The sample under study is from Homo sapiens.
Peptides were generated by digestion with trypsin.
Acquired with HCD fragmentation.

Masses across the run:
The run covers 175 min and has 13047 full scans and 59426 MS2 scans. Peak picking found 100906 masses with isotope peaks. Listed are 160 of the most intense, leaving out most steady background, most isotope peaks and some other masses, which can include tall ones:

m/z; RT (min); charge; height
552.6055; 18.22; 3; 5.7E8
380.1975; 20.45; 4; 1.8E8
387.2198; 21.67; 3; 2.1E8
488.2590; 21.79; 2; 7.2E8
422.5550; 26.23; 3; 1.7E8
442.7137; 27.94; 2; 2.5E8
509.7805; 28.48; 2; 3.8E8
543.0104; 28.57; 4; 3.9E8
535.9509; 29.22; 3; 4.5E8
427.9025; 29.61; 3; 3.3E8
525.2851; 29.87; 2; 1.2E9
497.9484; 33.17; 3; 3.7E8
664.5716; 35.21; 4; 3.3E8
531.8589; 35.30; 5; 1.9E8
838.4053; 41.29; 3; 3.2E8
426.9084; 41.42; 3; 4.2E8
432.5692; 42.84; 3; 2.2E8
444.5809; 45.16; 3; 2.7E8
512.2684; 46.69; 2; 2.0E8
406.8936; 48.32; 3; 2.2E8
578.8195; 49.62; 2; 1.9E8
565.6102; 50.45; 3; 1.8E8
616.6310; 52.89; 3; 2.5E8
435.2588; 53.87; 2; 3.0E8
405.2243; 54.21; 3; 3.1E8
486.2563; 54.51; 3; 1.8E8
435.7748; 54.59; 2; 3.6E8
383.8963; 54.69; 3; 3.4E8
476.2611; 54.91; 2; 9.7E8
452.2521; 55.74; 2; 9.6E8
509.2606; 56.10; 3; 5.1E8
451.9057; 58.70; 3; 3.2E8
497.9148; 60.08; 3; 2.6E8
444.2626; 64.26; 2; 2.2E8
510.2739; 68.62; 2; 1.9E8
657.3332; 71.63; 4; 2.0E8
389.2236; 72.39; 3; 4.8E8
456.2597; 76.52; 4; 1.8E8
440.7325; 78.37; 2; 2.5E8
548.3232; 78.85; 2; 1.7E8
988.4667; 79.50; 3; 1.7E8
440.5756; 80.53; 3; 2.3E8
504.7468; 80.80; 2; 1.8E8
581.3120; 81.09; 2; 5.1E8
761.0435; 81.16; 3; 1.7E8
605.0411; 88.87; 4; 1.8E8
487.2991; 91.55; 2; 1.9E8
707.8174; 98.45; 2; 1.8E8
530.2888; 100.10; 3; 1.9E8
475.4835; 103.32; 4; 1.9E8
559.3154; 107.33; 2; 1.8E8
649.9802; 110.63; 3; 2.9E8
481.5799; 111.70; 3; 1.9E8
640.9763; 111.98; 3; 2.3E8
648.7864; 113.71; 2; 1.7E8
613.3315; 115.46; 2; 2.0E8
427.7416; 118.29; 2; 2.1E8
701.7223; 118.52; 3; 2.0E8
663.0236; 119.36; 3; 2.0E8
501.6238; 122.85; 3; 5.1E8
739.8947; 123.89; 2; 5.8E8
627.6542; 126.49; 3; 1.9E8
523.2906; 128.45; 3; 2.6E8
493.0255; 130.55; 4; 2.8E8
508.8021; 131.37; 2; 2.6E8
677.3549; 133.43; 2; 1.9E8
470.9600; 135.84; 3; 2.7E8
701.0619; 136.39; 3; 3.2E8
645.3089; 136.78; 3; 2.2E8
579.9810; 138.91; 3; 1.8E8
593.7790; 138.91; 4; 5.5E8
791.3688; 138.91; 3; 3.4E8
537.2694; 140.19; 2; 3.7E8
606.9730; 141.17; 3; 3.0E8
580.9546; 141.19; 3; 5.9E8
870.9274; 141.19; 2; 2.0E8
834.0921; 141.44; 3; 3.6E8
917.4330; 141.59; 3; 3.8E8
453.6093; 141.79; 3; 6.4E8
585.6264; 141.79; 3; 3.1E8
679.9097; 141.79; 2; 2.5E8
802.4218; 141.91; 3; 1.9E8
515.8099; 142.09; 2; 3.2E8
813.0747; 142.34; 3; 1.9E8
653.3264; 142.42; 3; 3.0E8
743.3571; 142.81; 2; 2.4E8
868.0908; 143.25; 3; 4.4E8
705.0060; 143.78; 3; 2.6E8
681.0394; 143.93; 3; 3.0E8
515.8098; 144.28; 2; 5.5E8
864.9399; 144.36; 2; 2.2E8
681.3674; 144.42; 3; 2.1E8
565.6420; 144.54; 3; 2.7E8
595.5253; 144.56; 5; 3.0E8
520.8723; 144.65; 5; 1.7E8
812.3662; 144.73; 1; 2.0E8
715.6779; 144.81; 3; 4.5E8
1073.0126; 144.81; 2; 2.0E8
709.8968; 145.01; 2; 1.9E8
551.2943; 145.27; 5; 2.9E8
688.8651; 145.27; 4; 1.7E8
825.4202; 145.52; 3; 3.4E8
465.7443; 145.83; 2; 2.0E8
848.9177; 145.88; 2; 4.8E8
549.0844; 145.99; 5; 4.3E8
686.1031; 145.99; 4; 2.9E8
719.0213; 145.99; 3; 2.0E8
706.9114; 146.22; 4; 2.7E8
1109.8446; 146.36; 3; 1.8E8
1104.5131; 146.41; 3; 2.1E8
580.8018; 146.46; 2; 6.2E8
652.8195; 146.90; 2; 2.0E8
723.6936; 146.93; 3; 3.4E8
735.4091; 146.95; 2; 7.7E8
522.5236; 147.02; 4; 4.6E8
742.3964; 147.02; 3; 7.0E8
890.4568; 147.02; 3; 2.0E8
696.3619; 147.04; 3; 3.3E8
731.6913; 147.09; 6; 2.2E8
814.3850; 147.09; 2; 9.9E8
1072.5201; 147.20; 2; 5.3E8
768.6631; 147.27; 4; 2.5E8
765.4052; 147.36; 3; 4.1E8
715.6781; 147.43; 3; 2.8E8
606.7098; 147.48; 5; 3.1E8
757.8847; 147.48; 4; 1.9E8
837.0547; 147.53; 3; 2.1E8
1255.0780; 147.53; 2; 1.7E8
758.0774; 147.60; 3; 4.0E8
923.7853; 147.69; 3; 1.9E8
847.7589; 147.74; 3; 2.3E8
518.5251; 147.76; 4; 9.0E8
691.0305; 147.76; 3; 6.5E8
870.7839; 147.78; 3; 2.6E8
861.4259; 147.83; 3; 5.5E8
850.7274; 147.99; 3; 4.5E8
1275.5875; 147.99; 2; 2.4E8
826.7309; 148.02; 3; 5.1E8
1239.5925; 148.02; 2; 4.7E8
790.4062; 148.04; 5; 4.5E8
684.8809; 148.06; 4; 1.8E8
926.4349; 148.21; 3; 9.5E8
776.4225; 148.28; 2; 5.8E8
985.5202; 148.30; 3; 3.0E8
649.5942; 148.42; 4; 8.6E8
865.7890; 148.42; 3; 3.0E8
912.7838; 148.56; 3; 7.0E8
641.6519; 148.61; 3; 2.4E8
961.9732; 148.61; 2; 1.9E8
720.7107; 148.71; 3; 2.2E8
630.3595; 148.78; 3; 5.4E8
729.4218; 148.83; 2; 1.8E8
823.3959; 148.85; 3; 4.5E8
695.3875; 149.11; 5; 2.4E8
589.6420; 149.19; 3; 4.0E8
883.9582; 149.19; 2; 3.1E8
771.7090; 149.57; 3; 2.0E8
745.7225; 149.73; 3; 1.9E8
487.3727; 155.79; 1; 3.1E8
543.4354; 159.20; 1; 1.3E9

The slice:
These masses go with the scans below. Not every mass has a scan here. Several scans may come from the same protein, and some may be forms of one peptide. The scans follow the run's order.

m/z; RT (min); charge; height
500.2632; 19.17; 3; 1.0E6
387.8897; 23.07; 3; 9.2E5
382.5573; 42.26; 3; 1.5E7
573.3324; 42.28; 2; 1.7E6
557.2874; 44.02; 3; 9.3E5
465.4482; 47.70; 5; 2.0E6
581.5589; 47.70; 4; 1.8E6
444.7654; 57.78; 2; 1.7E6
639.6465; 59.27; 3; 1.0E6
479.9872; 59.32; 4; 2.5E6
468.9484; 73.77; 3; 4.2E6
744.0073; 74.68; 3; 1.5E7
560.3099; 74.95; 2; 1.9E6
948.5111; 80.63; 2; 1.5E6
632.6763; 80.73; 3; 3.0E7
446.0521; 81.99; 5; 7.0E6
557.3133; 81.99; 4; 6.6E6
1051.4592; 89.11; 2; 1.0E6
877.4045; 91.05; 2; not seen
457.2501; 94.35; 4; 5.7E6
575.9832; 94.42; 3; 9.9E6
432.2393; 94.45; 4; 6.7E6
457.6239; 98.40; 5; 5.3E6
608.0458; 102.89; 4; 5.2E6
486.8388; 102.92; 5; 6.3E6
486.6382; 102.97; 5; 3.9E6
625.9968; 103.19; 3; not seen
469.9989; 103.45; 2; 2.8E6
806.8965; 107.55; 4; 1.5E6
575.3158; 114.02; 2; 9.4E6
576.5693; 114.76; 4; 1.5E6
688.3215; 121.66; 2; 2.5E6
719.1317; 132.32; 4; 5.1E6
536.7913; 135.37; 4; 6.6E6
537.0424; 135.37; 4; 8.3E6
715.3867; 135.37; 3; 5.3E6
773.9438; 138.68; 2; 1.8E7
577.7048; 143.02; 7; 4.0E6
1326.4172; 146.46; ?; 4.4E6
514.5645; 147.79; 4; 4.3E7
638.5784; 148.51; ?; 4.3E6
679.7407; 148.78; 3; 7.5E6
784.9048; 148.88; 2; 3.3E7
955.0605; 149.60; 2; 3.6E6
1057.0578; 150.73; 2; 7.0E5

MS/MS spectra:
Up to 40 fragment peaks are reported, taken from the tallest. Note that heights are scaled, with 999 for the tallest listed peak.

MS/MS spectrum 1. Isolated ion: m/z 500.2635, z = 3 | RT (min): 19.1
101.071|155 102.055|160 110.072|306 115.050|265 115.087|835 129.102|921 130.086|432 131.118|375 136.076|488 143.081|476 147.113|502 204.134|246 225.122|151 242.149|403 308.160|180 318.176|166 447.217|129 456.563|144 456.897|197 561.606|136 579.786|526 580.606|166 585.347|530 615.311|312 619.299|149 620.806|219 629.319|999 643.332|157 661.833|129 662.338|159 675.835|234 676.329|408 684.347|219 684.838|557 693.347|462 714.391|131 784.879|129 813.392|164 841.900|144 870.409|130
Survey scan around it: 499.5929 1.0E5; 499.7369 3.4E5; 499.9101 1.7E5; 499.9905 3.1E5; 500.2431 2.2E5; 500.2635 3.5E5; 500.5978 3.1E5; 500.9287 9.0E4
Matches:
1. IQVYSRHPAENGK [99%]
Protein: Beta-2-microglobulin (B2M, P61769)
Peak labels: 147.11 [y1+]; 204.13 [y2+]; 318.18 [y3+]; 447.22 [y4+]; 615.31 [y6+]; 308.16 [y6++]; 579.79 [y10++]; 629.32 [y11++]; 693.35 [y12++]; 242.15 [b2+]; 129.10 [y1-H2O+]; 130.09 [y1-NH3+]; 620.81 [y11-NH3++]; 684.35 [y12-H2O++]; 684.84 [y12-NH3++]; 225.12 [b2-NH3+]; 101.07 [Q immonium]; 102.06 [E immonium]; 110.07 [H immonium]; 136.08 [Y immonium]

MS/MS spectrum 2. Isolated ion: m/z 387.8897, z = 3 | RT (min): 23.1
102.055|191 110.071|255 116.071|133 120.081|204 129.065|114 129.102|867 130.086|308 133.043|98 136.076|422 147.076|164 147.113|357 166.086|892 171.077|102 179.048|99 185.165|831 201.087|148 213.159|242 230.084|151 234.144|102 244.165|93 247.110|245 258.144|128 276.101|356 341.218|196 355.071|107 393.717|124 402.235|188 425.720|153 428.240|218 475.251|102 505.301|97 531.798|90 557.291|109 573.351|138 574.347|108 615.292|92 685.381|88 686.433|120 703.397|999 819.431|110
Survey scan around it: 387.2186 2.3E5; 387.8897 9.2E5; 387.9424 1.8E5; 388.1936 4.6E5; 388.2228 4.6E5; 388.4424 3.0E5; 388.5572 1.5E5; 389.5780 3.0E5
Matches:
1. VIVM(ox)PTTKEK [99%]
Protein: Isoleucine--tRNA ligase, mitochondrial (IARS2, Q9NSE4)
Peak labels: 147.11 [y1+]; 505.30 [y4+]; 703.40 [y6+]; 425.72 [y7++]; 475.25 [y8++]; 531.80 [y9++]; 213.16 [b2+]; 129.10 [y1-H2O+]; 130.09 [y1-NH3+]; 258.14 [y2-H2O+]; 685.38 [y6-H2O+]; 185.17 [a2+]; 557.29 [internal PTTKE]; 102.06 [E immonium]

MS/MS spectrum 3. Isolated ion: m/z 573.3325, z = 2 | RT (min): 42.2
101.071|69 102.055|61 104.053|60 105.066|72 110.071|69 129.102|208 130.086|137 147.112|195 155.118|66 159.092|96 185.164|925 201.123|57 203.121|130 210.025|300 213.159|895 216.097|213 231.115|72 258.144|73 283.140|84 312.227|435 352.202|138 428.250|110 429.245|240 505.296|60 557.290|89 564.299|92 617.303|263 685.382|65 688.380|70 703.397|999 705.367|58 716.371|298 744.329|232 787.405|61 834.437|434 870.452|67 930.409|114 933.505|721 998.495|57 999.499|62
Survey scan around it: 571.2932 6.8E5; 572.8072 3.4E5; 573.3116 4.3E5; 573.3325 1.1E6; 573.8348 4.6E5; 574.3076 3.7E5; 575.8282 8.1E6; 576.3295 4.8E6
Compared with scan 2, this peptide measures about 16.00 Da lighter. Shared peaks include that scan's b2+, y1+, y4+ and y6+.
Matches:
1. VIVMPTTKEK [99%]
Protein: Isoleucine--tRNA ligase, mitochondrial (IARS2, Q9NSE4)
Peak labels: 147.11 [y1+]; 505.30 [y4+]; 703.40 [y6+]; 352.20 [y6++]; 834.44 [y7+]; 933.51 [y8+]; 213.16 [b2+]; 312.23 [b3+]; 129.10 [y1-H2O+]; 130.09 [y1-NH3+]; 258.14 [y2-H2O+]; 685.38 [y6-H2O+]; 185.16 [a2+]; 203.12 [internal VM-CO]; 231.12 [internal VM]; 428.25 [internal PTTK]; 557.29 [internal PTTKE]; 102.06 [E immonium]; 104.05 [M immonium]

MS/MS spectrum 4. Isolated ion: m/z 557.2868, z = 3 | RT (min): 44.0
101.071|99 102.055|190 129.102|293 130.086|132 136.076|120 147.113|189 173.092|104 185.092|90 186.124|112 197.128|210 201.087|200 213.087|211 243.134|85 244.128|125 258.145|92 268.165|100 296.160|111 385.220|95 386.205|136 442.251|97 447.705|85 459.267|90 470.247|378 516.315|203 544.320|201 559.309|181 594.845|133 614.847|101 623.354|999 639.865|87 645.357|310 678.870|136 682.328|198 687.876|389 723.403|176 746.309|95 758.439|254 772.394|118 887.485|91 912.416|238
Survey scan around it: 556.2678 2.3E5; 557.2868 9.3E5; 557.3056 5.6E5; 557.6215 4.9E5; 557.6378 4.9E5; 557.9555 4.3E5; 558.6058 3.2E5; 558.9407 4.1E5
Matches:
1. GRQQPDTELEIQQK [99%]
Protein: Isoleucine--tRNA ligase, mitochondrial (IARS2, Q9NSE4)
Peak labels: 147.11 [y1+]; 516.32 [y4+]; 645.36 [y5+]; 758.44 [y6+]; 887.49 [y7+]; 470.25 [b4+]; 682.33 [b6+]; 912.42 [b8+]; 129.10 [y1-H2O+]; 130.09 [y1-NH3+]; 258.15 [y2-NH3+]; 385.22 [y3-H2O+]; 386.21 [y3-NH3+]; 447.71 [b8-H2O++]; 442.25 [a4+]; 101.07 [Q immonium]; 102.06 [E immonium]

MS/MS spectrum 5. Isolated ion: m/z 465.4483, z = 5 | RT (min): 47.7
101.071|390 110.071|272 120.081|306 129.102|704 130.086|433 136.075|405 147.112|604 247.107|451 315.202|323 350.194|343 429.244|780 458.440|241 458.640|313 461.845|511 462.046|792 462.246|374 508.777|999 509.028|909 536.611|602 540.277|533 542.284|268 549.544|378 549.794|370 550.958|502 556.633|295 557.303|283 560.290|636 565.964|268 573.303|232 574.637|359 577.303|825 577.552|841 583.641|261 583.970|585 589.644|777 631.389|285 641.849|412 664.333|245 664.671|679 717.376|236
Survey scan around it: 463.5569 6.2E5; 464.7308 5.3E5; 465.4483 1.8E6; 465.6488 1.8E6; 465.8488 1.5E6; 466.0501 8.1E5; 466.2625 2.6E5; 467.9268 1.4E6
Matches:
1. QYGFPRRPPPRGSQAAQGGPAK [90%]
Protein: Calcium/calmodulin-dependent protein kinase kinase 1 (CAMKK1, Q8N5S9)
Peak labels: 147.11 [y1+]; 315.20 [y3+]; 429.24 [y5+]; 557.30 [y6+]; 350.19 [y8++]; 542.28 [b14+++]; 565.96 [b15+++]; 589.64 [b16+++]; 129.10 [y1-H2O+]; 130.09 [y1-NH3+]; 540.28 [y6-NH3+]; 101.07 [a1+]; 461.85 [precursor-H2O^5]; 462.05 [precursor-NH3^5]; 120.08 [F immonium]; 136.08 [Y immonium]; 462.25 [precursor-NH3^5 isotope]

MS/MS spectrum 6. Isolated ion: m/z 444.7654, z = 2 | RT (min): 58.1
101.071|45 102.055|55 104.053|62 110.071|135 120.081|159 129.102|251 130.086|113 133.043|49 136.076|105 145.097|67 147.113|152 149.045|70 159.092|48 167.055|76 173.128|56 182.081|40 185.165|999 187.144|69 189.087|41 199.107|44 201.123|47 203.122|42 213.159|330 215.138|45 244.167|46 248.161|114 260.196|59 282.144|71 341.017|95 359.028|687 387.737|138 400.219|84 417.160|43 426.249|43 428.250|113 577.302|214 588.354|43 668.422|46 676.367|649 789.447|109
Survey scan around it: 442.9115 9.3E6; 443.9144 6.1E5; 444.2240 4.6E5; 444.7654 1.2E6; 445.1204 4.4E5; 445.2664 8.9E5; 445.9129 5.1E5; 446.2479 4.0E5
Relative to scan 3, the neutral mass is about 257.13 Da lighter. Shared peaks include scan 3's b2+ and y1+. Moved by the same mass: that scan's y4+ to 248.16 (y2+ here), y7+ to 577.30 (y5+ here), y8+ to 676.37 (y6+ here).
Matches:
1. VIVMPTTK [99%]
Protein: Isoleucine--tRNA ligase, mitochondrial (IARS2, Q9NSE4)
Peak labels: 147.11 [y1+]; 248.16 [y2+]; 577.30 [y5+]; 676.37 [y6+]; 789.45 [y7+]; 213.16 [b2+]; 129.10 [y1-H2O+]; 130.09 [y1-NH3+]; 428.25 [y4-H2O+]; 185.17 [a2+]; 199.11 [internal PT]; 104.05 [M immonium]

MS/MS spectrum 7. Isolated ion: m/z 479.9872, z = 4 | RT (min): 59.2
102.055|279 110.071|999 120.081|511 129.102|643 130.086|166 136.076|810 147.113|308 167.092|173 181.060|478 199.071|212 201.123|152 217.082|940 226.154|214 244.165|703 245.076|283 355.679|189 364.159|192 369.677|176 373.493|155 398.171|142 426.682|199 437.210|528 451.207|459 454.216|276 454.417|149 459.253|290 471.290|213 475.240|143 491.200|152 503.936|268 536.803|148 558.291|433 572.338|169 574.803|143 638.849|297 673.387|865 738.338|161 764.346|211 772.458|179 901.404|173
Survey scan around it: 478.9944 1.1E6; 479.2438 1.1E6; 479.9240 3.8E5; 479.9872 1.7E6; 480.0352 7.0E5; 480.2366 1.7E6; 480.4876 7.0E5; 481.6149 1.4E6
Matches:
1. DEYAC(cam)RVNHVTLSQPK [99%]
Protein: Beta-2-microglobulin (B2M, P61769)
Peak labels: 147.11 [y1+]; 244.17 [y2+]; 459.25 [y4+]; 572.34 [y5+]; 673.39 [y6+]; 772.46 [y7+]; 503.94 [y13+++]; 558.29 [y14+++]; 245.08 [b2+]; 129.10 [y1-H2O+]; 130.09 [y1-NH3+]; 226.15 [y2-H2O+]; 764.35 [b13-H2O++]; 217.08 [a2+]; 201.12 [internal VT]; 102.06 [E immonium]; 110.07 [H immonium]; 136.08 [Y immonium]

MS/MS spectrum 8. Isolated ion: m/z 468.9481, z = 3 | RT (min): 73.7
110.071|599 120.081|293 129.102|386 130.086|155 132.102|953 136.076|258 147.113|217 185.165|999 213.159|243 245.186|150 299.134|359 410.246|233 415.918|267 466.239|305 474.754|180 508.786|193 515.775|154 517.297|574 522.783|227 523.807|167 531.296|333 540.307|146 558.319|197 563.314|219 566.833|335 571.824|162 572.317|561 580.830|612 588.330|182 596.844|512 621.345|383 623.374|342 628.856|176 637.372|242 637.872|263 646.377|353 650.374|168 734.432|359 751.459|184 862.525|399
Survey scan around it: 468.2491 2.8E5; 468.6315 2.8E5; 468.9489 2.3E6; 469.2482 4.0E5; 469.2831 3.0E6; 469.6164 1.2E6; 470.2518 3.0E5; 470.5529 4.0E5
Matches:
1. IVHRDIKPSNLL [99%]
Protein: Calcium/calmodulin-dependent protein kinase kinase 1 (CAMKK1, Q8N5S9)
Peak labels: 132.10 [y1+]; 245.19 [y2+]; 596.84 [y10++]; 646.38 [y11++]; 213.16 [b2+]; 621.35 [b5+]; 734.43 [b6+]; 862.53 [b7+]; 523.81 [b9++]; 580.83 [b10++]; 637.37 [b11++]; 588.33 [y10-NH3++]; 571.82 [b10-H2O++]; 572.32 [b10-NH3++]; 628.86 [b11-NH3++]; 185.17 [a2+]; 299.13 [internal PSN]; 110.07 [H immonium]; 637.87 [b11++ isotope]

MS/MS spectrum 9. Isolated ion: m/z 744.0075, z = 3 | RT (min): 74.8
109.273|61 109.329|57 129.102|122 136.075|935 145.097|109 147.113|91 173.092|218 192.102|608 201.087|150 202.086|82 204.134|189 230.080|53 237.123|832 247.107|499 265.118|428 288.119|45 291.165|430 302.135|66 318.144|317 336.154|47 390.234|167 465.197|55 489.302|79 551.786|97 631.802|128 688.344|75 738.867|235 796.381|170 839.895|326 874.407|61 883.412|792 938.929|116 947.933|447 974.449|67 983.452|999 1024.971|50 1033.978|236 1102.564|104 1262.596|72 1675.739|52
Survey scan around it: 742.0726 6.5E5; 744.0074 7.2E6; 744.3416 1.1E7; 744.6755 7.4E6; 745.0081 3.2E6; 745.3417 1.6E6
Matches:
1. YTAESSDTLC(cam)PRC(cam)AEVVSGK [99%]
Protein: Isoleucine--tRNA ligase, mitochondrial (IARS2, Q9NSE4)
Peak labels: 147.11 [y1+]; 204.13 [y2+]; 291.17 [y3+]; 390.23 [y4+]; 489.30 [y5+]; 1102.56 [y10+]; 551.79 [y10++]; 1262.60 [y11+]; 631.80 [y11++]; 688.34 [y12++]; 738.87 [y13++]; 796.38 [y14++]; 839.90 [y15++]; 883.41 [y16++]; 947.93 [y17++]; 983.45 [y18++]; 1033.98 [y19++]; 265.12 [b2+]; 336.15 [b3+]; 465.20 [b4+]; 129.10 [y1-H2O+]; 874.41 [y16-H2O++]; 938.93 [y17-H2O++]; 974.45 [y18-H2O++]; 1024.97 [y19-H2O++]; 247.11 [b2-H2O+]; 318.14 [b3-H2O+]; 237.12 [a2+]; 145.10 [internal TA-CO]; 173.09 [internal TA]; 201.09 [internal AE]; 288.12 [internal AES]; 302.14 [internal TAE]; 136.08 [Y immonium]

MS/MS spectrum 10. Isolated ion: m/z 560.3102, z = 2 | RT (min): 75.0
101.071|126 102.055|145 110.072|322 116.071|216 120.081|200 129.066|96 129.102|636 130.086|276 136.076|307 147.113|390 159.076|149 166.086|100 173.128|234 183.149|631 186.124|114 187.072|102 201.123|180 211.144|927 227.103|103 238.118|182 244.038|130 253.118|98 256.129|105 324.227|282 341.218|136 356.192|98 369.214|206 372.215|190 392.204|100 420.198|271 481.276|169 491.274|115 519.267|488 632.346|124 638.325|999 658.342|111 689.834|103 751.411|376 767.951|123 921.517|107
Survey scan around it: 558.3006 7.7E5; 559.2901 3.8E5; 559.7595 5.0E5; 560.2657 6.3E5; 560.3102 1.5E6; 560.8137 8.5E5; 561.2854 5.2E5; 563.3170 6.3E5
Matches:
1. ASPLLPANHVT [99%]
Protein: Isoleucine--tRNA ligase, mitochondrial (IARS2, Q9NSE4)
Peak labels: 356.19 [y3+]; 638.33 [y6+]; 751.41 [y7+]; 481.28 [y9++]; 159.08 [b2+]; 256.13 [b3+]; 369.21 [b4+]; 102.06 [y1-H2O+]; 201.12 [y2-H2O+]; 238.12 [b3-H2O+]; 341.22 [a4+]; 324.23 [internal PLL]; 420.20 [internal PANH]; 519.27 [internal PANHV]; 110.07 [H immonium]

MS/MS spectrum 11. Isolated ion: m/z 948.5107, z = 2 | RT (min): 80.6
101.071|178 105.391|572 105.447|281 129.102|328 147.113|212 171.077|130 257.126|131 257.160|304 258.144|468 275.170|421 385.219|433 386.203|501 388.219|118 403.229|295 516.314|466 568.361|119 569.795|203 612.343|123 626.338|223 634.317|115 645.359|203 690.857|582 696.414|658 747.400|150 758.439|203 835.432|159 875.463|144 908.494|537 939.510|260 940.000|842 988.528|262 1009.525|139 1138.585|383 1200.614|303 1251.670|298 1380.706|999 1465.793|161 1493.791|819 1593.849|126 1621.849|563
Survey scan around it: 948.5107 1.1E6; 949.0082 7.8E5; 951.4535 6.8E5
Compared with scan 4, the neutral mass is about 226.17 Da heavier. Shared peaks include scan 4's y1+, y4+, y5+ and y6+. Moved by the same mass: scan 4's b4+ to 696.41 (b6+ here), b6+ to 908.49 (b8+ here), b8+ to 1138.59 (b10+ here).
Matches:
1. LLGRQQPDTELEIQQK [99%]
Protein: Isoleucine--tRNA ligase, mitochondrial (IARS2, Q9NSE4)
Peak labels: 147.11 [y1+]; 275.17 [y2+]; 403.23 [y3+]; 516.31 [y4+]; 645.36 [y5+]; 758.44 [y6+]; 988.53 [y8+]; 1200.61 [y10+]; 835.43 [y14++]; 568.36 [b5+]; 696.41 [b6+]; 908.49 [b8+]; 1138.59 [b10+]; 569.80 [b10++]; 1251.67 [b11+]; 626.34 [b11++]; 1380.71 [b12+]; 690.86 [b12++]; 1493.79 [b13+]; 747.40 [b13++]; 1621.85 [b14+]; 875.46 [b15++]; 129.10 [y1-H2O+]; 257.16 [y2-H2O+]; 258.14 [y2-NH3+]; 385.22 [y3-H2O+]; 386.20 [y3-NH3+]; 1465.79 [a13+]; 1593.85 [a14+]; 939.51 [precursor-H2O++]; 940.00 [precursor-NH3++]; 257.13 [internal QQ]; 101.07 [Q immonium]

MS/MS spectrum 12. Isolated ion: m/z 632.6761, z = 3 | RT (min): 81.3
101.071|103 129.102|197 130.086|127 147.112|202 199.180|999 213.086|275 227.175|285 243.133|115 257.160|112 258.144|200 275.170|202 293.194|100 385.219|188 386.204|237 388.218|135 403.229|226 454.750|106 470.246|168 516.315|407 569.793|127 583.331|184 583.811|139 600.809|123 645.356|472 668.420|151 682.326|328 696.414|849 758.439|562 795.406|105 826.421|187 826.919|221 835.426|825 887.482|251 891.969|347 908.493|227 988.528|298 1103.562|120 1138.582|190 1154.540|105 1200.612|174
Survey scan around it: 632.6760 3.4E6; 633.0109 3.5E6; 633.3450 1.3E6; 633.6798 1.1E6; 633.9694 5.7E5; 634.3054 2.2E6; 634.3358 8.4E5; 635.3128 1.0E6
Same neutral mass as scan 11, at another charge. The peaks in common include scan 11's y2+, y3+, y4+, y5+, y6+, y8+, y10+ and y14++.
Matches:
1. LLGRQQPDTELEIQQK [99%]
Protein: Isoleucine--tRNA ligase, mitochondrial (IARS2, Q9NSE4)
Peak labels: 147.11 [y1+]; 275.17 [y2+]; 403.23 [y3+]; 516.32 [y4+]; 645.36 [y5+]; 758.44 [y6+]; 887.48 [y7+]; 988.53 [y8+]; 1103.56 [y9+]; 1200.61 [y10+]; 600.81 [y10++]; 835.43 [y14++]; 891.97 [y15++]; 227.18 [b2+]; 696.41 [b6+]; 908.49 [b8+]; 454.75 [b8++]; 1138.58 [b10+]; 569.79 [b10++]; 129.10 [y1-H2O+]; 130.09 [y1-NH3+]; 257.16 [y2-H2O+]; 258.14 [y2-NH3+]; 385.22 [y3-H2O+]; 386.20 [y3-NH3+]; 826.42 [y14-H2O++]; 826.92 [y14-NH3++]; 199.18 [a2+]; 668.42 [a6+]; 213.09 [internal PD]; 243.13 [internal EL]; 470.25 [internal GRQQ]; 101.07 [Q immonium]

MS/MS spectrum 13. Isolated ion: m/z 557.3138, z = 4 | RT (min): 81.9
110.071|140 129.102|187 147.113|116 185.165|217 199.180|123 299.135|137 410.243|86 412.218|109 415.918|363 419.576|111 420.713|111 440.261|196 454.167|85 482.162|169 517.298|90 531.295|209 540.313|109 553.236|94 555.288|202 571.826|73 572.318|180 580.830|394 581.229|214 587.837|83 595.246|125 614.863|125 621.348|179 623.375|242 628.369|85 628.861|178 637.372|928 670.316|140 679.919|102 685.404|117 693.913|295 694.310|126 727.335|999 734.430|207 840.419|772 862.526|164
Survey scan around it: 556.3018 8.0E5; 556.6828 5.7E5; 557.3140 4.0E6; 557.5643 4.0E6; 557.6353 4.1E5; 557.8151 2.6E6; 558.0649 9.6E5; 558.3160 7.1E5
Against scan 8, this peptide measures about 821.40 Da heavier. The peaks in common include that scan's b5+, b6+, b7+, b10++ and b11++.
Matches:
1. IVHRDIKPSNLLLGDDGHVK [99%]
Protein: Calcium/calmodulin-dependent protein kinase kinase 1 (CAMKK1, Q8N5S9)
Peak labels: 147.11 [y1+]; 440.26 [y4+]; 555.29 [y5+]; 670.32 [y6+]; 727.34 [y7+]; 840.42 [y8+]; 420.71 [y8++]; 621.35 [b5+]; 734.43 [b6+]; 862.53 [b7+]; 580.83 [b10++]; 637.37 [b11++]; 693.91 [b12++]; 129.10 [y1-H2O+]; 571.83 [b10-H2O++]; 572.32 [b10-NH3++]; 628.37 [b11-H2O++]; 628.86 [b11-NH3++]; 685.40 [b12-NH3++]; 185.17 [a2+]; 299.14 [internal PSN]; 412.22 [internal PSNL]; 110.07 [H immonium]

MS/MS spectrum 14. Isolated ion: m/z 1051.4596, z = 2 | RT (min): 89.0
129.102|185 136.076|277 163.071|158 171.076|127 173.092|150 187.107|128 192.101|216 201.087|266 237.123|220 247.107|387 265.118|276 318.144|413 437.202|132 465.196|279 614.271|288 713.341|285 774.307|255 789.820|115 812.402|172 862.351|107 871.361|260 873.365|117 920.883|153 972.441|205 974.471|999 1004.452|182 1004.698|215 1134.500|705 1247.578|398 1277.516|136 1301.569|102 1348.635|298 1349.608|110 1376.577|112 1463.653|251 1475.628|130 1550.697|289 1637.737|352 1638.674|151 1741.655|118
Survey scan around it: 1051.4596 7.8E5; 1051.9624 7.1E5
Compared with scan 9, the neutral mass is about 128.10 Da lighter. Recurring here: that scan's b2+ and b4+. Shifted by that mass: that scan's y3+ to 163.07 (y2+ here), y10+ to 974.47 (y9+ here), y11+ to 1134.50 (y10+ here).
Matches:
1. YTAESSDTLC(cam)PRC(cam)AEVVSG [99%]
Protein: Isoleucine--tRNA ligase, mitochondrial (IARS2, Q9NSE4)
Peak labels: 163.07 [y2+]; 974.47 [y9+]; 1134.50 [y10+]; 1247.58 [y11+]; 1348.64 [y12+]; 1463.65 [y13+]; 1550.70 [y14+]; 1637.74 [y15+]; 265.12 [b2+]; 465.20 [b4+]; 871.36 [b15++]; 920.88 [b16++]; 247.11 [b2-H2O+]; 318.14 [b3-H2O+]; 862.35 [b15-H2O++]; 237.12 [a2+]; 437.20 [a4+]; 173.09 [internal TA]; 187.11 [internal VS]; 201.09 [internal AE]; 614.27 [internal PRC(cam)AE]; 713.34 [internal PRC(cam)AEV]; 136.08 [Y immonium]

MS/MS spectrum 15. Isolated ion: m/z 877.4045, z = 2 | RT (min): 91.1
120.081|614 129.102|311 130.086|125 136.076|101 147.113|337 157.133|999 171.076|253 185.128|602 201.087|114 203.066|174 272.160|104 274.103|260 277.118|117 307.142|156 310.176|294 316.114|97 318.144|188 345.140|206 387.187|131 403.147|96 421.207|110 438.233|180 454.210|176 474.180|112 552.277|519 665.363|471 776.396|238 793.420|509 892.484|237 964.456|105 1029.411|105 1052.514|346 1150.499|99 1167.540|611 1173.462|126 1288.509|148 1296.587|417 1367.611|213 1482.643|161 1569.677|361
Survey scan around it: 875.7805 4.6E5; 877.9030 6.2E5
Matches:
1. AISDAEDC(cam)VQLNQYK [99%]
Protein: Calcium/calmodulin-dependent protein kinase kinase 1 (CAMKK1, Q8N5S9)
Peak labels: 147.11 [y1+]; 310.18 [y2+]; 438.23 [y3+]; 552.28 [y4+]; 665.36 [y5+]; 793.42 [y6+]; 892.48 [y7+]; 1052.51 [y8+]; 1167.54 [y9+]; 1296.59 [y10+]; 1367.61 [y11+]; 1482.64 [y12+]; 1569.68 [y13+]; 185.13 [b2+]; 272.16 [b3+]; 387.19 [b4+]; 129.10 [y1-H2O+]; 130.09 [y1-NH3+]; 421.21 [y3-NH3+]; 776.40 [y6-NH3+]; 157.13 [a2+]; 201.09 [internal AE]; 203.07 [internal SD]; 274.10 [internal SDA]; 316.11 [internal DAE]; 403.15 [internal SDAE]; 136.08 [Y immonium]

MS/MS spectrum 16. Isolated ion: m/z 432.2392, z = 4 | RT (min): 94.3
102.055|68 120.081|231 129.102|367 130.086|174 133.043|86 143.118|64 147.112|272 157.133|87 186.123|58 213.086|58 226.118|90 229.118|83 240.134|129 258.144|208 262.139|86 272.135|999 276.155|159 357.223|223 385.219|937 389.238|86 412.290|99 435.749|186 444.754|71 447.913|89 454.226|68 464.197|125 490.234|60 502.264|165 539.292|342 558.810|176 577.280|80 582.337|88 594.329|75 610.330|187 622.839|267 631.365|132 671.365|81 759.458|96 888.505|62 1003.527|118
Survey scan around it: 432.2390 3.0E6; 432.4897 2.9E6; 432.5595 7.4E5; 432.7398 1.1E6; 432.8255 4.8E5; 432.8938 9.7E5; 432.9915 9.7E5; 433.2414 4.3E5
Matches:
1. RDLPGALDEKELIEK [99%]
Protein: ADP-ribosylation factor-like protein 8A (ARL8A, Q96BM9)
Peak labels: 147.11 [y1+]; 276.16 [y2+]; 389.24 [y3+]; 631.37 [y5+]; 759.46 [y6+]; 888.51 [y7+]; 444.75 [y7++]; 1003.53 [y8+]; 502.26 [y8++]; 558.81 [y9++]; 594.33 [y10++]; 622.84 [y11++]; 671.37 [y12++]; 447.91 [y12+++]; 272.14 [b2+]; 385.22 [b3+]; 539.29 [b5+]; 610.33 [b6+]; 129.10 [y1-H2O+]; 130.09 [y1-NH3+]; 258.14 [y2-H2O+]; 435.75 [y7-H2O++]; 357.22 [a3+]; 582.34 [a6+]; 226.12 [internal PGA]; 229.12 [internal DL]; 454.23 [internal PGALD]; 102.06 [E immonium]

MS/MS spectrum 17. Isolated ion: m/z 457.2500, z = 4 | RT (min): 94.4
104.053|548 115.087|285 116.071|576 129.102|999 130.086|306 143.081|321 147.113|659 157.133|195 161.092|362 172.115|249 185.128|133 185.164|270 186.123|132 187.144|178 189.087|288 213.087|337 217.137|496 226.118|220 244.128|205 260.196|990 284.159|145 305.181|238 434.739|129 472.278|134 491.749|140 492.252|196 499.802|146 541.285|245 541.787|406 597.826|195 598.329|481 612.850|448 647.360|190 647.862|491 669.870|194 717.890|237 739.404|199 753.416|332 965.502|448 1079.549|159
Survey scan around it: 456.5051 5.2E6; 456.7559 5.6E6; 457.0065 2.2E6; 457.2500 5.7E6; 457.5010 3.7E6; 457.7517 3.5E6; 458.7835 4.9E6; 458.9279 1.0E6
Matches:
1. MLDKNPETRIGVPDIK [90%]
Protein: Calcium/calmodulin-dependent protein kinase kinase 1 (CAMKK1, Q8N5S9)
Peak labels: 147.11 [y1+]; 260.20 [y2+]; 472.28 [y4+]; 499.80 [y9++]; 612.85 [y11++]; 669.87 [y12++]; 129.10 [y1-H2O+]; 130.09 [y1-NH3+]; 217.14 [a2+]; 104.05 [M immonium]

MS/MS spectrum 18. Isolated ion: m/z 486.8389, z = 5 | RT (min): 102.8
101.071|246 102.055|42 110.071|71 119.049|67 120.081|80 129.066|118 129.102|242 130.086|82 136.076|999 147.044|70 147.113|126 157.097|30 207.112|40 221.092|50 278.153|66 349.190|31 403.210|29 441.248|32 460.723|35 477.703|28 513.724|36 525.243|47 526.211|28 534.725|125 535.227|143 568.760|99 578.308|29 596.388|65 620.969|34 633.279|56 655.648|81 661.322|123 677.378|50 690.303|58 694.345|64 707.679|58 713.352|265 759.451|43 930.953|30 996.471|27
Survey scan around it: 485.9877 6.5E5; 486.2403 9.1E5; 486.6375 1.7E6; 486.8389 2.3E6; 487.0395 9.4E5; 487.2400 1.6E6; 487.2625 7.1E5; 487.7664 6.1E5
Matches:
1. GAYGVVRLAYNESEDRHYAMK at M+1 [99%]
Protein: Calcium/calmodulin-dependent protein kinase kinase 1 (CAMKK1, Q8N5S9)
Peak labels: 147.11 [y1+]; 278.15 [y2+]; 349.19 [y3+]; 403.21 [y6++]; 460.72 [y7++]; 525.24 [y8++]; 568.76 [y9++]; 633.28 [y10++]; 690.30 [y11++]; 661.32 [y16+++]; 713.35 [y18+++]; 129.07 [b2+]; 129.10 [y1-H2O+]; 130.09 [y1-NH3+]; 101.07 [a2+]; 157.10 [internal GV]; 221.09 [internal YG]; 102.06 [E immonium]; 110.07 [H immonium]; 136.08 [Y immonium]

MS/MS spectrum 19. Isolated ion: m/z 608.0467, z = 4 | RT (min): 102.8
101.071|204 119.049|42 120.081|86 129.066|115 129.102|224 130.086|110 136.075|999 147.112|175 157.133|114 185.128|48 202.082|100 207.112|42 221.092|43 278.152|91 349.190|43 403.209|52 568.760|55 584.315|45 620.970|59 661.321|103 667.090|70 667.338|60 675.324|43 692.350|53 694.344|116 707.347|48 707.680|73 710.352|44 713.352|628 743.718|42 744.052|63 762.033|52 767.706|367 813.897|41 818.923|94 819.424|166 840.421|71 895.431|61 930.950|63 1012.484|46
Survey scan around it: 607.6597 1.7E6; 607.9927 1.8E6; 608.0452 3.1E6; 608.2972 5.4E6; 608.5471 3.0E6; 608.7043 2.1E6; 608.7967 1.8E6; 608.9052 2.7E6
Matches:
1. GAYGVVRLAYNESEDRHYAMK [90%]
Protein: Calcium/calmodulin-dependent protein kinase kinase 1 (CAMKK1, Q8N5S9)
Peak labels: 147.11 [y1+]; 278.15 [y2+]; 349.19 [y3+]; 403.21 [y6++]; 568.76 [y9++]; 661.32 [y16+++]; 713.35 [y18+++]; 767.71 [y19+++]; 129.07 [b2+]; 129.10 [y1-H2O+]; 130.09 [y1-NH3+]; 101.07 [a2+]; 157.13 [internal LA-CO]; 185.13 [internal LA]; 221.09 [internal YG]; 136.08 [Y immonium]

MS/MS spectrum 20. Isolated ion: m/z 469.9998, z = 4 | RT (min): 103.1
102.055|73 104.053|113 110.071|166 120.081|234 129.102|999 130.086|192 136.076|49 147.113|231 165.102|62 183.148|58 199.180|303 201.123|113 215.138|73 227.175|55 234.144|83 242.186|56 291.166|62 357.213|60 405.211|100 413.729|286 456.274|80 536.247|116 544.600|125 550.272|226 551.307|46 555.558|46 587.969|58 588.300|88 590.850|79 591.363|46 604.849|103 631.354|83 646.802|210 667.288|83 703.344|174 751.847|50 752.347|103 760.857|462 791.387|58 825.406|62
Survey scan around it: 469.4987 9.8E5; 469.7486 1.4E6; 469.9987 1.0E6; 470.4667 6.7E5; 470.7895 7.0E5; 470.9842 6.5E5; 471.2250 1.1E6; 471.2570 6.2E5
Matches:
1. ILKDIANRFHMMNGSK at M+2 [99%]
Protein: Isoleucine--tRNA ligase, mitochondrial (IARS2, Q9NSE4)
Peak labels: 147.11 [y1+]; 234.14 [y2+]; 291.17 [y3+]; 405.21 [y4+]; 536.25 [y5+]; 667.29 [y6+]; 646.80 [y11++]; 703.34 [y12++]; 760.86 [y13++]; 550.27 [y14+++]; 587.97 [y15+++]; 227.18 [b2+]; 604.85 [b10++]; 129.10 [y1-H2O+]; 130.09 [y1-NH3+]; 751.85 [y13-H2O++]; 752.35 [y13-NH3++]; 199.18 [a2+]; 242.19 [internal LK]; 357.21 [internal LKD]; 104.05 [M immonium]; 110.07 [H immonium]; 120.08 [F immonium]; 588.30 [y15+++ isotope]

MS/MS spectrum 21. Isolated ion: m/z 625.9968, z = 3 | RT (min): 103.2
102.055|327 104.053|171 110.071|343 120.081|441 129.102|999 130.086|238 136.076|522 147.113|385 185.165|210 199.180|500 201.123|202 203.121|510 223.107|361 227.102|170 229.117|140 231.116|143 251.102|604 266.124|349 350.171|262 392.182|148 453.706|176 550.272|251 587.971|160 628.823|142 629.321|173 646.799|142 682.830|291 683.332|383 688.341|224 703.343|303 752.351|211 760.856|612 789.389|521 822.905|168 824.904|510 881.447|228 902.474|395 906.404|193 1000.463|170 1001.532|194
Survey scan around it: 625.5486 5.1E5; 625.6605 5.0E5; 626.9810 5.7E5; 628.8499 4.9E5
Matches:
1. ILKDIANRFHMMNGSK at M+1 [90%]
Protein: Isoleucine--tRNA ligase, mitochondrial (IARS2, Q9NSE4)
Peak labels: 147.11 [y1+]; 646.80 [y11++]; 703.34 [y12++]; 760.86 [y13++]; 824.90 [y14++]; 550.27 [y14+++]; 881.45 [y15++]; 587.97 [y15+++]; 129.10 [y1-H2O+]; 130.09 [y1-NH3+]; 752.35 [y13-NH3++]; 199.18 [a2+]; 104.05 [M immonium]; 110.07 [H immonium]; 120.08 [F immonium]

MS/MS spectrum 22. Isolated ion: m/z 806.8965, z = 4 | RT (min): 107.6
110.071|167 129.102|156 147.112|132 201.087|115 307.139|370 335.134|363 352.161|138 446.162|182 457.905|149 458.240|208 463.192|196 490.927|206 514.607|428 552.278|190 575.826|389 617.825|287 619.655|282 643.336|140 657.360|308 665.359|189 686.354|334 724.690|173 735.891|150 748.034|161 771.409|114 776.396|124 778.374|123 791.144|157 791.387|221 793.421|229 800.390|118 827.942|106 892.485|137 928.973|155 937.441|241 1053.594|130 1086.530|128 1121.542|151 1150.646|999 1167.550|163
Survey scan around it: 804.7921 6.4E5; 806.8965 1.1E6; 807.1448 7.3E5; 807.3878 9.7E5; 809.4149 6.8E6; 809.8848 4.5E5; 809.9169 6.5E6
Matches:
1. AWRRPTIESHHVAISDAEDC(cam)VQLNQYK at M+1 [99%]
Protein: Calcium/calmodulin-dependent protein kinase kinase 1 (CAMKK1, Q8N5S9)
Peak labels: 147.11 [y1+]; 552.28 [y4+]; 665.36 [y5+]; 793.42 [y6+]; 892.49 [y7+]; 1167.55 [y9+]; 617.83 [b10++]; 686.35 [b11++]; 457.91 [b11+++]; 735.89 [b12++]; 490.93 [b12+++]; 771.41 [b13++]; 514.61 [b13+++]; 827.94 [b14++]; 928.97 [b16++]; 619.66 [b16+++]; 643.34 [b17+++]; 1086.53 [b19++]; 724.69 [b19+++]; 129.10 [y1-H2O+]; 776.40 [y6-NH3+]; 201.09 [internal AE]; 110.07 [H immonium]; 458.24 [b11+++ isotope]

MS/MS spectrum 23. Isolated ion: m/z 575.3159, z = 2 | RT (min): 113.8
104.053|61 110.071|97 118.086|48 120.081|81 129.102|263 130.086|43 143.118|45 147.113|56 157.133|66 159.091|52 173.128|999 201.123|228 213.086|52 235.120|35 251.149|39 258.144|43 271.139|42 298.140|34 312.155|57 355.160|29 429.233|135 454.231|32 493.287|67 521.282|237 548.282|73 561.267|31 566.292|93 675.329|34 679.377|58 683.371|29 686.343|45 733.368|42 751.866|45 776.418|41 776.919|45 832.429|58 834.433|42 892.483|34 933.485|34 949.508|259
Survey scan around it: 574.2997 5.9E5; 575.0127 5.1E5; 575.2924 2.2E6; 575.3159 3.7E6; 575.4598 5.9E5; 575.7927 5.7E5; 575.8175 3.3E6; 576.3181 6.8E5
Matches:
1. SLGNVIHPDVV [99%]
Protein: Isoleucine--tRNA ligase, mitochondrial (IARS2, Q9NSE4)
Peak labels: 118.09 [y1+]; 429.23 [y4+]; 566.29 [y5+]; 679.38 [y6+]; 892.48 [y8+]; 949.51 [y9+]; 201.12 [b2+]; 258.14 [b3+]; 933.49 [b9+]; 548.28 [y5-H2O+]; 355.16 [b4-NH3+]; 454.23 [b5-NH3+]; 173.13 [a2+]; 213.09 [internal PD]; 235.12 [internal HP]; 251.15 [internal IH]; 271.14 [internal GNV]; 312.16 [internal PDV]; 110.07 [H immonium]

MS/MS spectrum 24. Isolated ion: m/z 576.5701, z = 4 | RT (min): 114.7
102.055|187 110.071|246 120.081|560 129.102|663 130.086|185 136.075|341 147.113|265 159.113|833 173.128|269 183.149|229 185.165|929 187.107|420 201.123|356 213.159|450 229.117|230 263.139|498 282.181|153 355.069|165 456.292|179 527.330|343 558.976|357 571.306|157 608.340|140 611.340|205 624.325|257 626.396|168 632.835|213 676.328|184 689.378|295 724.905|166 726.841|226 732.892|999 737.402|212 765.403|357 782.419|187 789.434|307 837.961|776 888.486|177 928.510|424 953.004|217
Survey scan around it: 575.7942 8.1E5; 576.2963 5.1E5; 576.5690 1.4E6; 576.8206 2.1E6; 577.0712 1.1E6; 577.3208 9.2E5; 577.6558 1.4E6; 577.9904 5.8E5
Matches:
1. VLSVETPLSIQAHPNKELAEK [99%]
Protein: Mannose-6-phosphate isomerase (MPI, P34949)
Peak labels: 147.11 [y1+]; 928.51 [y8+]; 632.84 [y11++]; 689.38 [y12++]; 732.89 [y13++]; 789.43 [y14++]; 837.96 [y15++]; 558.98 [y15+++]; 888.49 [y16++]; 953.00 [y17++]; 213.16 [b2+]; 129.10 [y1-H2O+]; 130.09 [y1-NH3+]; 571.31 [y5-H2O+]; 624.33 [y11-NH3++]; 282.18 [b3-H2O+]; 611.34 [b6-H2O+]; 185.17 [a2+]; 159.11 [internal SV-CO]; 173.13 [internal LS-CO]; 187.11 [internal SV]; 201.12 [internal LS]; 229.12 [internal VE]; 102.06 [E immonium]; 110.07 [H immonium]

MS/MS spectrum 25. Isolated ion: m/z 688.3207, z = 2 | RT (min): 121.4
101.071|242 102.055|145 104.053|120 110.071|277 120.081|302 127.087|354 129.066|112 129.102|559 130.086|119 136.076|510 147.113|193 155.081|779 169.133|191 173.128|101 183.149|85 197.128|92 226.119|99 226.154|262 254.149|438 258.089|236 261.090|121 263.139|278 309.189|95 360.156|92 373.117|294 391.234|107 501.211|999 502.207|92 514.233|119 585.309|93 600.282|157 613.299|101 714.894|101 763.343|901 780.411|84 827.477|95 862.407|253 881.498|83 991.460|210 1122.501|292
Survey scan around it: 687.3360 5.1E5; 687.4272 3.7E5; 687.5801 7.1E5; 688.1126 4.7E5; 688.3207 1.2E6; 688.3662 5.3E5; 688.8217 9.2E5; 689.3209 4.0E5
Matches:
1. GPVMEVPC(cam)DKPF [99%]
Protein: Calcium/calmodulin-dependent protein kinase kinase 1 (CAMKK1, Q8N5S9)
Peak labels: 263.14 [y2+]; 391.23 [y3+]; 763.34 [y6+]; 862.41 [y7+]; 991.46 [y8+]; 1122.50 [y9+]; 155.08 [b2+]; 254.15 [b3+]; 514.23 [b5+]; 613.30 [b6+]; 127.09 [a2+]; 226.15 [a3+]; 585.31 [a6+]; 169.13 [internal PV-CO]; 197.13 [internal PV]; 258.09 [internal PC(cam)]; 261.09 [internal ME]; 360.16 [internal VME]; 373.12 [internal PC(cam)D]; 501.21 [internal PC(cam)DK]; 102.06 [E immonium]; 104.05 [M immonium]; 120.08 [F immonium]

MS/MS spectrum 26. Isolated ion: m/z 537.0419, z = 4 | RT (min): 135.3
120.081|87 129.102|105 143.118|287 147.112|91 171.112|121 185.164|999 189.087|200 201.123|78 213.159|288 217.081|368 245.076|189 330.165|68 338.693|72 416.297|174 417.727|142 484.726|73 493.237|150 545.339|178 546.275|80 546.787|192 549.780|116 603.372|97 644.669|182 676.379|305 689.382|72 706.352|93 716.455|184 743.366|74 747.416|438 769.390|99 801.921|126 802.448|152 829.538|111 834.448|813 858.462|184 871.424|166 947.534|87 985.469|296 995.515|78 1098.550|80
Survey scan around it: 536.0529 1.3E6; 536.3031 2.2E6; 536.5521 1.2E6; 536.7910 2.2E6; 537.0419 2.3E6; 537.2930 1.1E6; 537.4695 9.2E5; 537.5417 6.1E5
Matches:
1. VLSELGREAQNLSAMEIRK at M+1 [99%]
Protein: Isoleucine--tRNA ligase, mitochondrial (IARS2, Q9NSE4)
Peak labels: 147.11 [y1+]; 416.30 [y3+]; 545.34 [y4+]; 676.38 [y5+]; 338.69 [y5++]; 747.42 [y6+]; 834.45 [y7+]; 417.73 [y7++]; 947.53 [y8+]; 801.92 [y14++]; 858.46 [y15++]; 644.67 [y17+++]; 213.16 [b2+]; 129.10 [y1-H2O+]; 185.16 [a2+]; 143.12 [internal LG-CO]; 171.11 [internal LG]; 189.09 [internal SE-CO]; 201.12 [internal LS]; 217.08 [internal SE]; 330.17 [internal LSE]

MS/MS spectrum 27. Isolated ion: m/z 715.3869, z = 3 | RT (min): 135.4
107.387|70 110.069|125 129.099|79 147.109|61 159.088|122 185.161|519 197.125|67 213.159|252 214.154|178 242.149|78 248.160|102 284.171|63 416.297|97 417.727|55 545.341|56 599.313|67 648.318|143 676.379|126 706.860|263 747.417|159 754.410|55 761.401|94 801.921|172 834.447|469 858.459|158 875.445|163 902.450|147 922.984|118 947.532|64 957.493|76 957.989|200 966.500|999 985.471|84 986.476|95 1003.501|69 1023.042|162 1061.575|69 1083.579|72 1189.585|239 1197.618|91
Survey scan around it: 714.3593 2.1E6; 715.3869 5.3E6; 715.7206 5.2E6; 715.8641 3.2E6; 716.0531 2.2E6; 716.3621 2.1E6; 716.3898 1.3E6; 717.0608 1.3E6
Matches:
1. VLSELGREAQNLSAMEIRK [99%]
Protein: Isoleucine--tRNA ligase, mitochondrial (IARS2, Q9NSE4)
Peak labels: 416.30 [y3+]; 545.34 [y4+]; 676.38 [y5+]; 747.42 [y6+]; 834.45 [y7+]; 417.73 [y7++]; 947.53 [y8+]; 1061.58 [y9+]; 801.92 [y14++]; 858.46 [y15++]; 922.98 [y16++]; 966.50 [y17++]; 1023.04 [y18++]; 213.16 [b2+]; 1083.58 [b10+]; 1197.62 [b11+]; 599.31 [b11++]; 957.49 [y17-H2O++]; 957.99 [y17-NH3++]
Probable second peptide in the scan: QIWQNLGLDDTK (2+), giving 242.15 [b2+]; 248.16 [y2+]; 648.32 [y6+]; 761.40 [y7+]; 875.45 [y8+]; 1003.50 [y9+]; 1189.59 [y10+]

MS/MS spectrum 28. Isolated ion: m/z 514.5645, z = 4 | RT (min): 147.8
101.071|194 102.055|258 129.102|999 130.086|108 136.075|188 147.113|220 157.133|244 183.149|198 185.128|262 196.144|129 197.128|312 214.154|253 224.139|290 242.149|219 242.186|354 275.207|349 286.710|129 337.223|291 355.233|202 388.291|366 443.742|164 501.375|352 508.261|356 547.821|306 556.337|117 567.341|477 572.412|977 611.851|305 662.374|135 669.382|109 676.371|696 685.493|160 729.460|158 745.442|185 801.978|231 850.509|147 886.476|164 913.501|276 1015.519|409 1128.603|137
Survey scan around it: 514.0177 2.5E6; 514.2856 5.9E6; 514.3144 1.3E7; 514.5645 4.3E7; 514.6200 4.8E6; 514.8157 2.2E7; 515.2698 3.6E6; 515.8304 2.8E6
Matches:
1. QLLPLERVYQEIAILKK at M+1 [99%]
Protein: Calcium/calmodulin-dependent protein kinase kinase 1 (CAMKK1, Q8N5S9)
Peak labels: 147.11 [y1+]; 275.21 [y2+]; 388.29 [y3+]; 501.38 [y4+]; 572.41 [y5+]; 286.71 [y5++]; 685.49 [y6+]; 745.44 [y12++]; 801.98 [y13++]; 567.34 [y14+++]; 242.15 [b2+]; 355.23 [b3+]; 850.51 [b7+]; 129.10 [y1-H2O+]; 130.09 [y1-NH3+]; 224.14 [b2-H2O+]; 337.22 [b3-H2O+]; 547.82 [b9-H2O++]; 611.85 [b10-H2O++]; 676.37 [b11-H2O++]; 101.07 [a1+]; 214.15 [a2+]; 157.13 [internal IA-CO]; 185.13 [internal IA]; 242.19 [internal LK]; 102.06 [E immonium]; 136.08 [Y immonium]

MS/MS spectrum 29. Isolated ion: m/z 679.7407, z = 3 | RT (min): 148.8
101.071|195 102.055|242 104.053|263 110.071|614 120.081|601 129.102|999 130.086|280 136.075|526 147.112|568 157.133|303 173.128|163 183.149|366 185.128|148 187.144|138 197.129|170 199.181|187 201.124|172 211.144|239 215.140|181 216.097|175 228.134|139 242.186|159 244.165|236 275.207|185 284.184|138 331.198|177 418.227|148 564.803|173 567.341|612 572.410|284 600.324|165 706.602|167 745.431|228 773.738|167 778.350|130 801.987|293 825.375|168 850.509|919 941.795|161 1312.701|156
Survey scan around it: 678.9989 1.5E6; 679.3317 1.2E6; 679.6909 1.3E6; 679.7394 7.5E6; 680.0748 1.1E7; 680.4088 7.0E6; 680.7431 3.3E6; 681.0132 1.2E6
Matches:
1. (pyro)-QLLPLERVYQEIAILKK [90%]
Protein: Calcium/calmodulin-dependent protein kinase kinase 1 (CAMKK1, Q8N5S9)
Peak labels: 147.11 [y1+]; 275.21 [y2+]; 572.41 [y5+]; 745.43 [y12++]; 801.99 [y13++]; 850.51 [y14++]; 567.34 [y14+++]; 129.10 [y1-H2O+]; 130.09 [y1-NH3+]; 418.23 [b4-NH3+]; 197.13 [a2+]; 101.07 [Q immonium]; 102.06 [E immonium]; 136.08 [Y immonium]

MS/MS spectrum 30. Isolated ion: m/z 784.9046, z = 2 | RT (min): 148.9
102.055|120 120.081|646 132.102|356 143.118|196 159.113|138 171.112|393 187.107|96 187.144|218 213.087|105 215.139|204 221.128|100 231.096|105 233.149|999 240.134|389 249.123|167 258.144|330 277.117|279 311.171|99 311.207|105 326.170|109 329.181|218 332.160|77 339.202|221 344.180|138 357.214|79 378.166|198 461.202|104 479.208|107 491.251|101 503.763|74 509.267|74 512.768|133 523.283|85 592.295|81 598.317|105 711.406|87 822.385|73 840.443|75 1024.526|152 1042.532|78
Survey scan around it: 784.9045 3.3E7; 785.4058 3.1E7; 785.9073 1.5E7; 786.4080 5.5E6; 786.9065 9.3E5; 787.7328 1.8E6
Matches:
1. VASVASTLETTFETI [90%]
Protein: Isoleucine--tRNA ligase, mitochondrial (IARS2, Q9NSE4)
Peak labels: 132.10 [y1+]; 233.15 [y2+]; 171.11 [b2+]; 258.14 [b3+]; 357.21 [b4+]; 215.14 [y2-H2O+]; 344.18 [y3-H2O+]; 491.25 [y4-H2O+]; 592.30 [y5-H2O+]; 822.39 [y7-H2O+]; 240.13 [b3-H2O+]; 339.20 [b4-H2O+]; 598.32 [b7-H2O+]; 711.41 [b8-H2O+]; 840.44 [b9-H2O+]; 1042.53 [b11-H2O+]; 143.12 [a2+]; 159.11 [internal SV-CO]; 187.11 [internal SV]; 213.09 [internal ET-H2O]; 221.13 [internal TF-CO]; 231.10 [internal ET]; 249.12 [internal TF]; 277.12 [internal FE]; 329.18 [internal ASVA]; 378.17 [internal TFE]; 102.06 [E immonium]; 120.08 [F immonium]

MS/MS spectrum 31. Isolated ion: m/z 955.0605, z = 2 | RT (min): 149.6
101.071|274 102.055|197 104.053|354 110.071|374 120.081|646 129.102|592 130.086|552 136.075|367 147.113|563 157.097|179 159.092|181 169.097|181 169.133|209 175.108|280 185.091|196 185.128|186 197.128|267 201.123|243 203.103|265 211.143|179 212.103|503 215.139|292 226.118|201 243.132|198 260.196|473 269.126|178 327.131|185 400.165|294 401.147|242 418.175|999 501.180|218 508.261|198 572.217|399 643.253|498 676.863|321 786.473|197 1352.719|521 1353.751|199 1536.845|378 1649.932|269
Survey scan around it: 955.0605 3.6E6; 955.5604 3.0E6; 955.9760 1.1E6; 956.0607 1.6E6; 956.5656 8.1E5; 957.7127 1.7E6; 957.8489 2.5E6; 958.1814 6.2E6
Matches:
1. (pyro)-QLLPLERVYQEIAILK [90%]
Protein: Calcium/calmodulin-dependent protein kinase kinase 1 (CAMKK1, Q8N5S9)
Peak labels: 147.11 [y1+]; 260.20 [y2+]; 1352.72 [b11+]; 676.86 [b11++]; 1536.85 [b13+]; 1649.93 [b14+]; 129.10 [y1-H2O+]; 130.09 [y1-NH3+]; 197.13 [a2+]; 101.07 [Q immonium]; 102.06 [E immonium]; 136.08 [Y immonium]

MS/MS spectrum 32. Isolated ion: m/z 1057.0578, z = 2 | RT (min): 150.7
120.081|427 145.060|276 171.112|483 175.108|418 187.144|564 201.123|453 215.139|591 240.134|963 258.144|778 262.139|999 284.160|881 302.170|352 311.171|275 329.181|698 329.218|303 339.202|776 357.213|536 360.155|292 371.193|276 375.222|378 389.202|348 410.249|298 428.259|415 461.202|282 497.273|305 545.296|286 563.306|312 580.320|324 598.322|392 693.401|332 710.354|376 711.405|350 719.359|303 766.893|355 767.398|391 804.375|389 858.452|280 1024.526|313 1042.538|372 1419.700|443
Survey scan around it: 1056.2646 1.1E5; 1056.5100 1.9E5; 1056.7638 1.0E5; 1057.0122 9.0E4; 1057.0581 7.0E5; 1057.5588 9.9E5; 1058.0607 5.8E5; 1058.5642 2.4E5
Relative to scan 30, this peptide measures about 544.31 Da heavier. Shared peaks include that scan's b2+, b3+ and b4+.
Matches:
1. VASVASTLETTFETISTLSGV [90%]
Protein: Isoleucine--tRNA ligase, mitochondrial (IARS2, Q9NSE4)
Peak labels: 175.11 [y2+]; 262.14 [y3+]; 375.22 [y4+]; 563.31 [y6+]; 171.11 [b2+]; 258.14 [b3+]; 357.21 [b4+]; 858.45 [b9+]; 545.30 [y6-H2O+]; 240.13 [b3-H2O+]; 339.20 [b4-H2O+]; 497.27 [b6-H2O+]; 598.32 [b7-H2O+]; 711.41 [b8-H2O+]; 1042.54 [b11-H2O+]; 1419.70 [b14-H2O+]; 329.22 [a4+]; 145.06 [internal SG]; 187.14 [internal TL-CO]; 201.12 [internal IS]; 215.14 [internal TL]; 284.16 [internal STL-H2O]; 302.17 [internal STL]; 329.18 [internal ASVA]; 389.20 [internal STLS]; 120.08 [F immonium]

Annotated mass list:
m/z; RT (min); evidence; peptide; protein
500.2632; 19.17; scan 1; IQVYSRHPAENGK; B2M
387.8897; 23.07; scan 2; VIVM(ox)PTTKEK; IARS2
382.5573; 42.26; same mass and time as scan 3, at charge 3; VIVMPTTKEK; IARS2
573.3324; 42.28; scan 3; VIVMPTTKEK; IARS2
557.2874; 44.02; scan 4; GRQQPDTELEIQQK; IARS2
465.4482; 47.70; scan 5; QYGFPRRPPPRGSQAAQGGPAK; CAMKK1
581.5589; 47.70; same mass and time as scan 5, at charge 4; QYGFPRRPPPRGSQAAQGGPAK; CAMKK1
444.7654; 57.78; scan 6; VIVMPTTK; IARS2
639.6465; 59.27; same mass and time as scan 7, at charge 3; DEYAC(cam)RVNHVTLSQPK; B2M
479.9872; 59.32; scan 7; DEYAC(cam)RVNHVTLSQPK; B2M
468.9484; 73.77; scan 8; IVHRDIKPSNLL; CAMKK1
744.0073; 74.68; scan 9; YTAESSDTLC(cam)PRC(cam)AEVVSGK; IARS2
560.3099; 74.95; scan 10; ASPLLPANHVT; IARS2
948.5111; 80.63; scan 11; LLGRQQPDTELEIQQK; IARS2
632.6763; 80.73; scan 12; LLGRQQPDTELEIQQK; IARS2
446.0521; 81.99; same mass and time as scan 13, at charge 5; IVHRDIKPSNLLLGDDGHVK; CAMKK1
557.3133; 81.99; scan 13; IVHRDIKPSNLLLGDDGHVK; CAMKK1
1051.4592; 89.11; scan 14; YTAESSDTLC(cam)PRC(cam)AEVVSG; IARS2
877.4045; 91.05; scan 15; AISDAEDC(cam)VQLNQYK; CAMKK1
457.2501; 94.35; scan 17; MLDKNPETRIGVPDIK; CAMKK1
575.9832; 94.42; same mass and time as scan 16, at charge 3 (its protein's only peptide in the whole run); RDLPGALDEKELIEK; ARL8A (rests on one peptide)
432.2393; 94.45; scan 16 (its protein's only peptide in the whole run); RDLPGALDEKELIEK; ARL8A (rests on one peptide)
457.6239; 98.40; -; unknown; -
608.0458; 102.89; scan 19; GAYGVVRLAYNESEDRHYAMK; CAMKK1
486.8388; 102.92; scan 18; GAYGVVRLAYNESEDRHYAMK at M+1; CAMKK1
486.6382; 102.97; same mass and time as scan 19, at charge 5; GAYGVVRLAYNESEDRHYAMK; CAMKK1
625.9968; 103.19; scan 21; ILKDIANRFHMMNGSK at M+1; IARS2
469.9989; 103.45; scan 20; ILKDIANRFHMMNGSK at M+2; IARS2
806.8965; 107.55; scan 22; AWRRPTIESHHVAISDAEDC(cam)VQLNQYK at M+1; CAMKK1
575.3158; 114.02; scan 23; SLGNVIHPDVV; IARS2
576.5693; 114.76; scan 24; VLSVETPLSIQAHPNKELAEK; MPI
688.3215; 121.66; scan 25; GPVMEVPC(cam)DKPF; CAMKK1
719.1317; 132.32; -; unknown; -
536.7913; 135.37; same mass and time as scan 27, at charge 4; VLSELGREAQNLSAMEIRK; IARS2
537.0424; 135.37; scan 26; VLSELGREAQNLSAMEIRK at M+1; IARS2
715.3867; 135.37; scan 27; VLSELGREAQNLSAMEIRK; IARS2
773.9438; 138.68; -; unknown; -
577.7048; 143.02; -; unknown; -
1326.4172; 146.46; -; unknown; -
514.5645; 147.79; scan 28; QLLPLERVYQEIAILKK at M+1; CAMKK1
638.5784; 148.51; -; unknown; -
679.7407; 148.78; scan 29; (pyro)-QLLPLERVYQEIAILKK; CAMKK1
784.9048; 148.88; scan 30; VASVASTLETTFETI; IARS2
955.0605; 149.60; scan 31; (pyro)-QLLPLERVYQEIAILK; CAMKK1
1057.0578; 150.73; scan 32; VASVASTLETTFETISTLSGV; IARS2

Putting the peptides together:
- Scans 1 and 7: 2 peptides of Beta-2-microglobulin (B2M, P61769). These scans cover residues 27-39 and 96-111 of its 119 residues.
- Scans 2, 3, 4, 6, 9, 10, 11, 12, 14, 20, 21, 23, 26, 27, 30 and 32: 12 peptides of Isoleucine--tRNA ligase, mitochondrial (IARS2, Q9NSE4). These scans cover residues 75-90, 131-146, 164-182, 337-357, 373-383, 668-678, 977-986 and 993-1012 of its 1012 residues.
- Scans 5, 8, 13, 15, 17, 18, 19, 22, 25, 28, 29 and 31: 10 peptides of Calcium/calmodulin-dependent protein kinase kinase 1 (CAMKK1, Q8N5S9). These scans cover residues 103-129, 137-157, 167-205, 236-247, 271-290 and 389-404 of its 505 residues.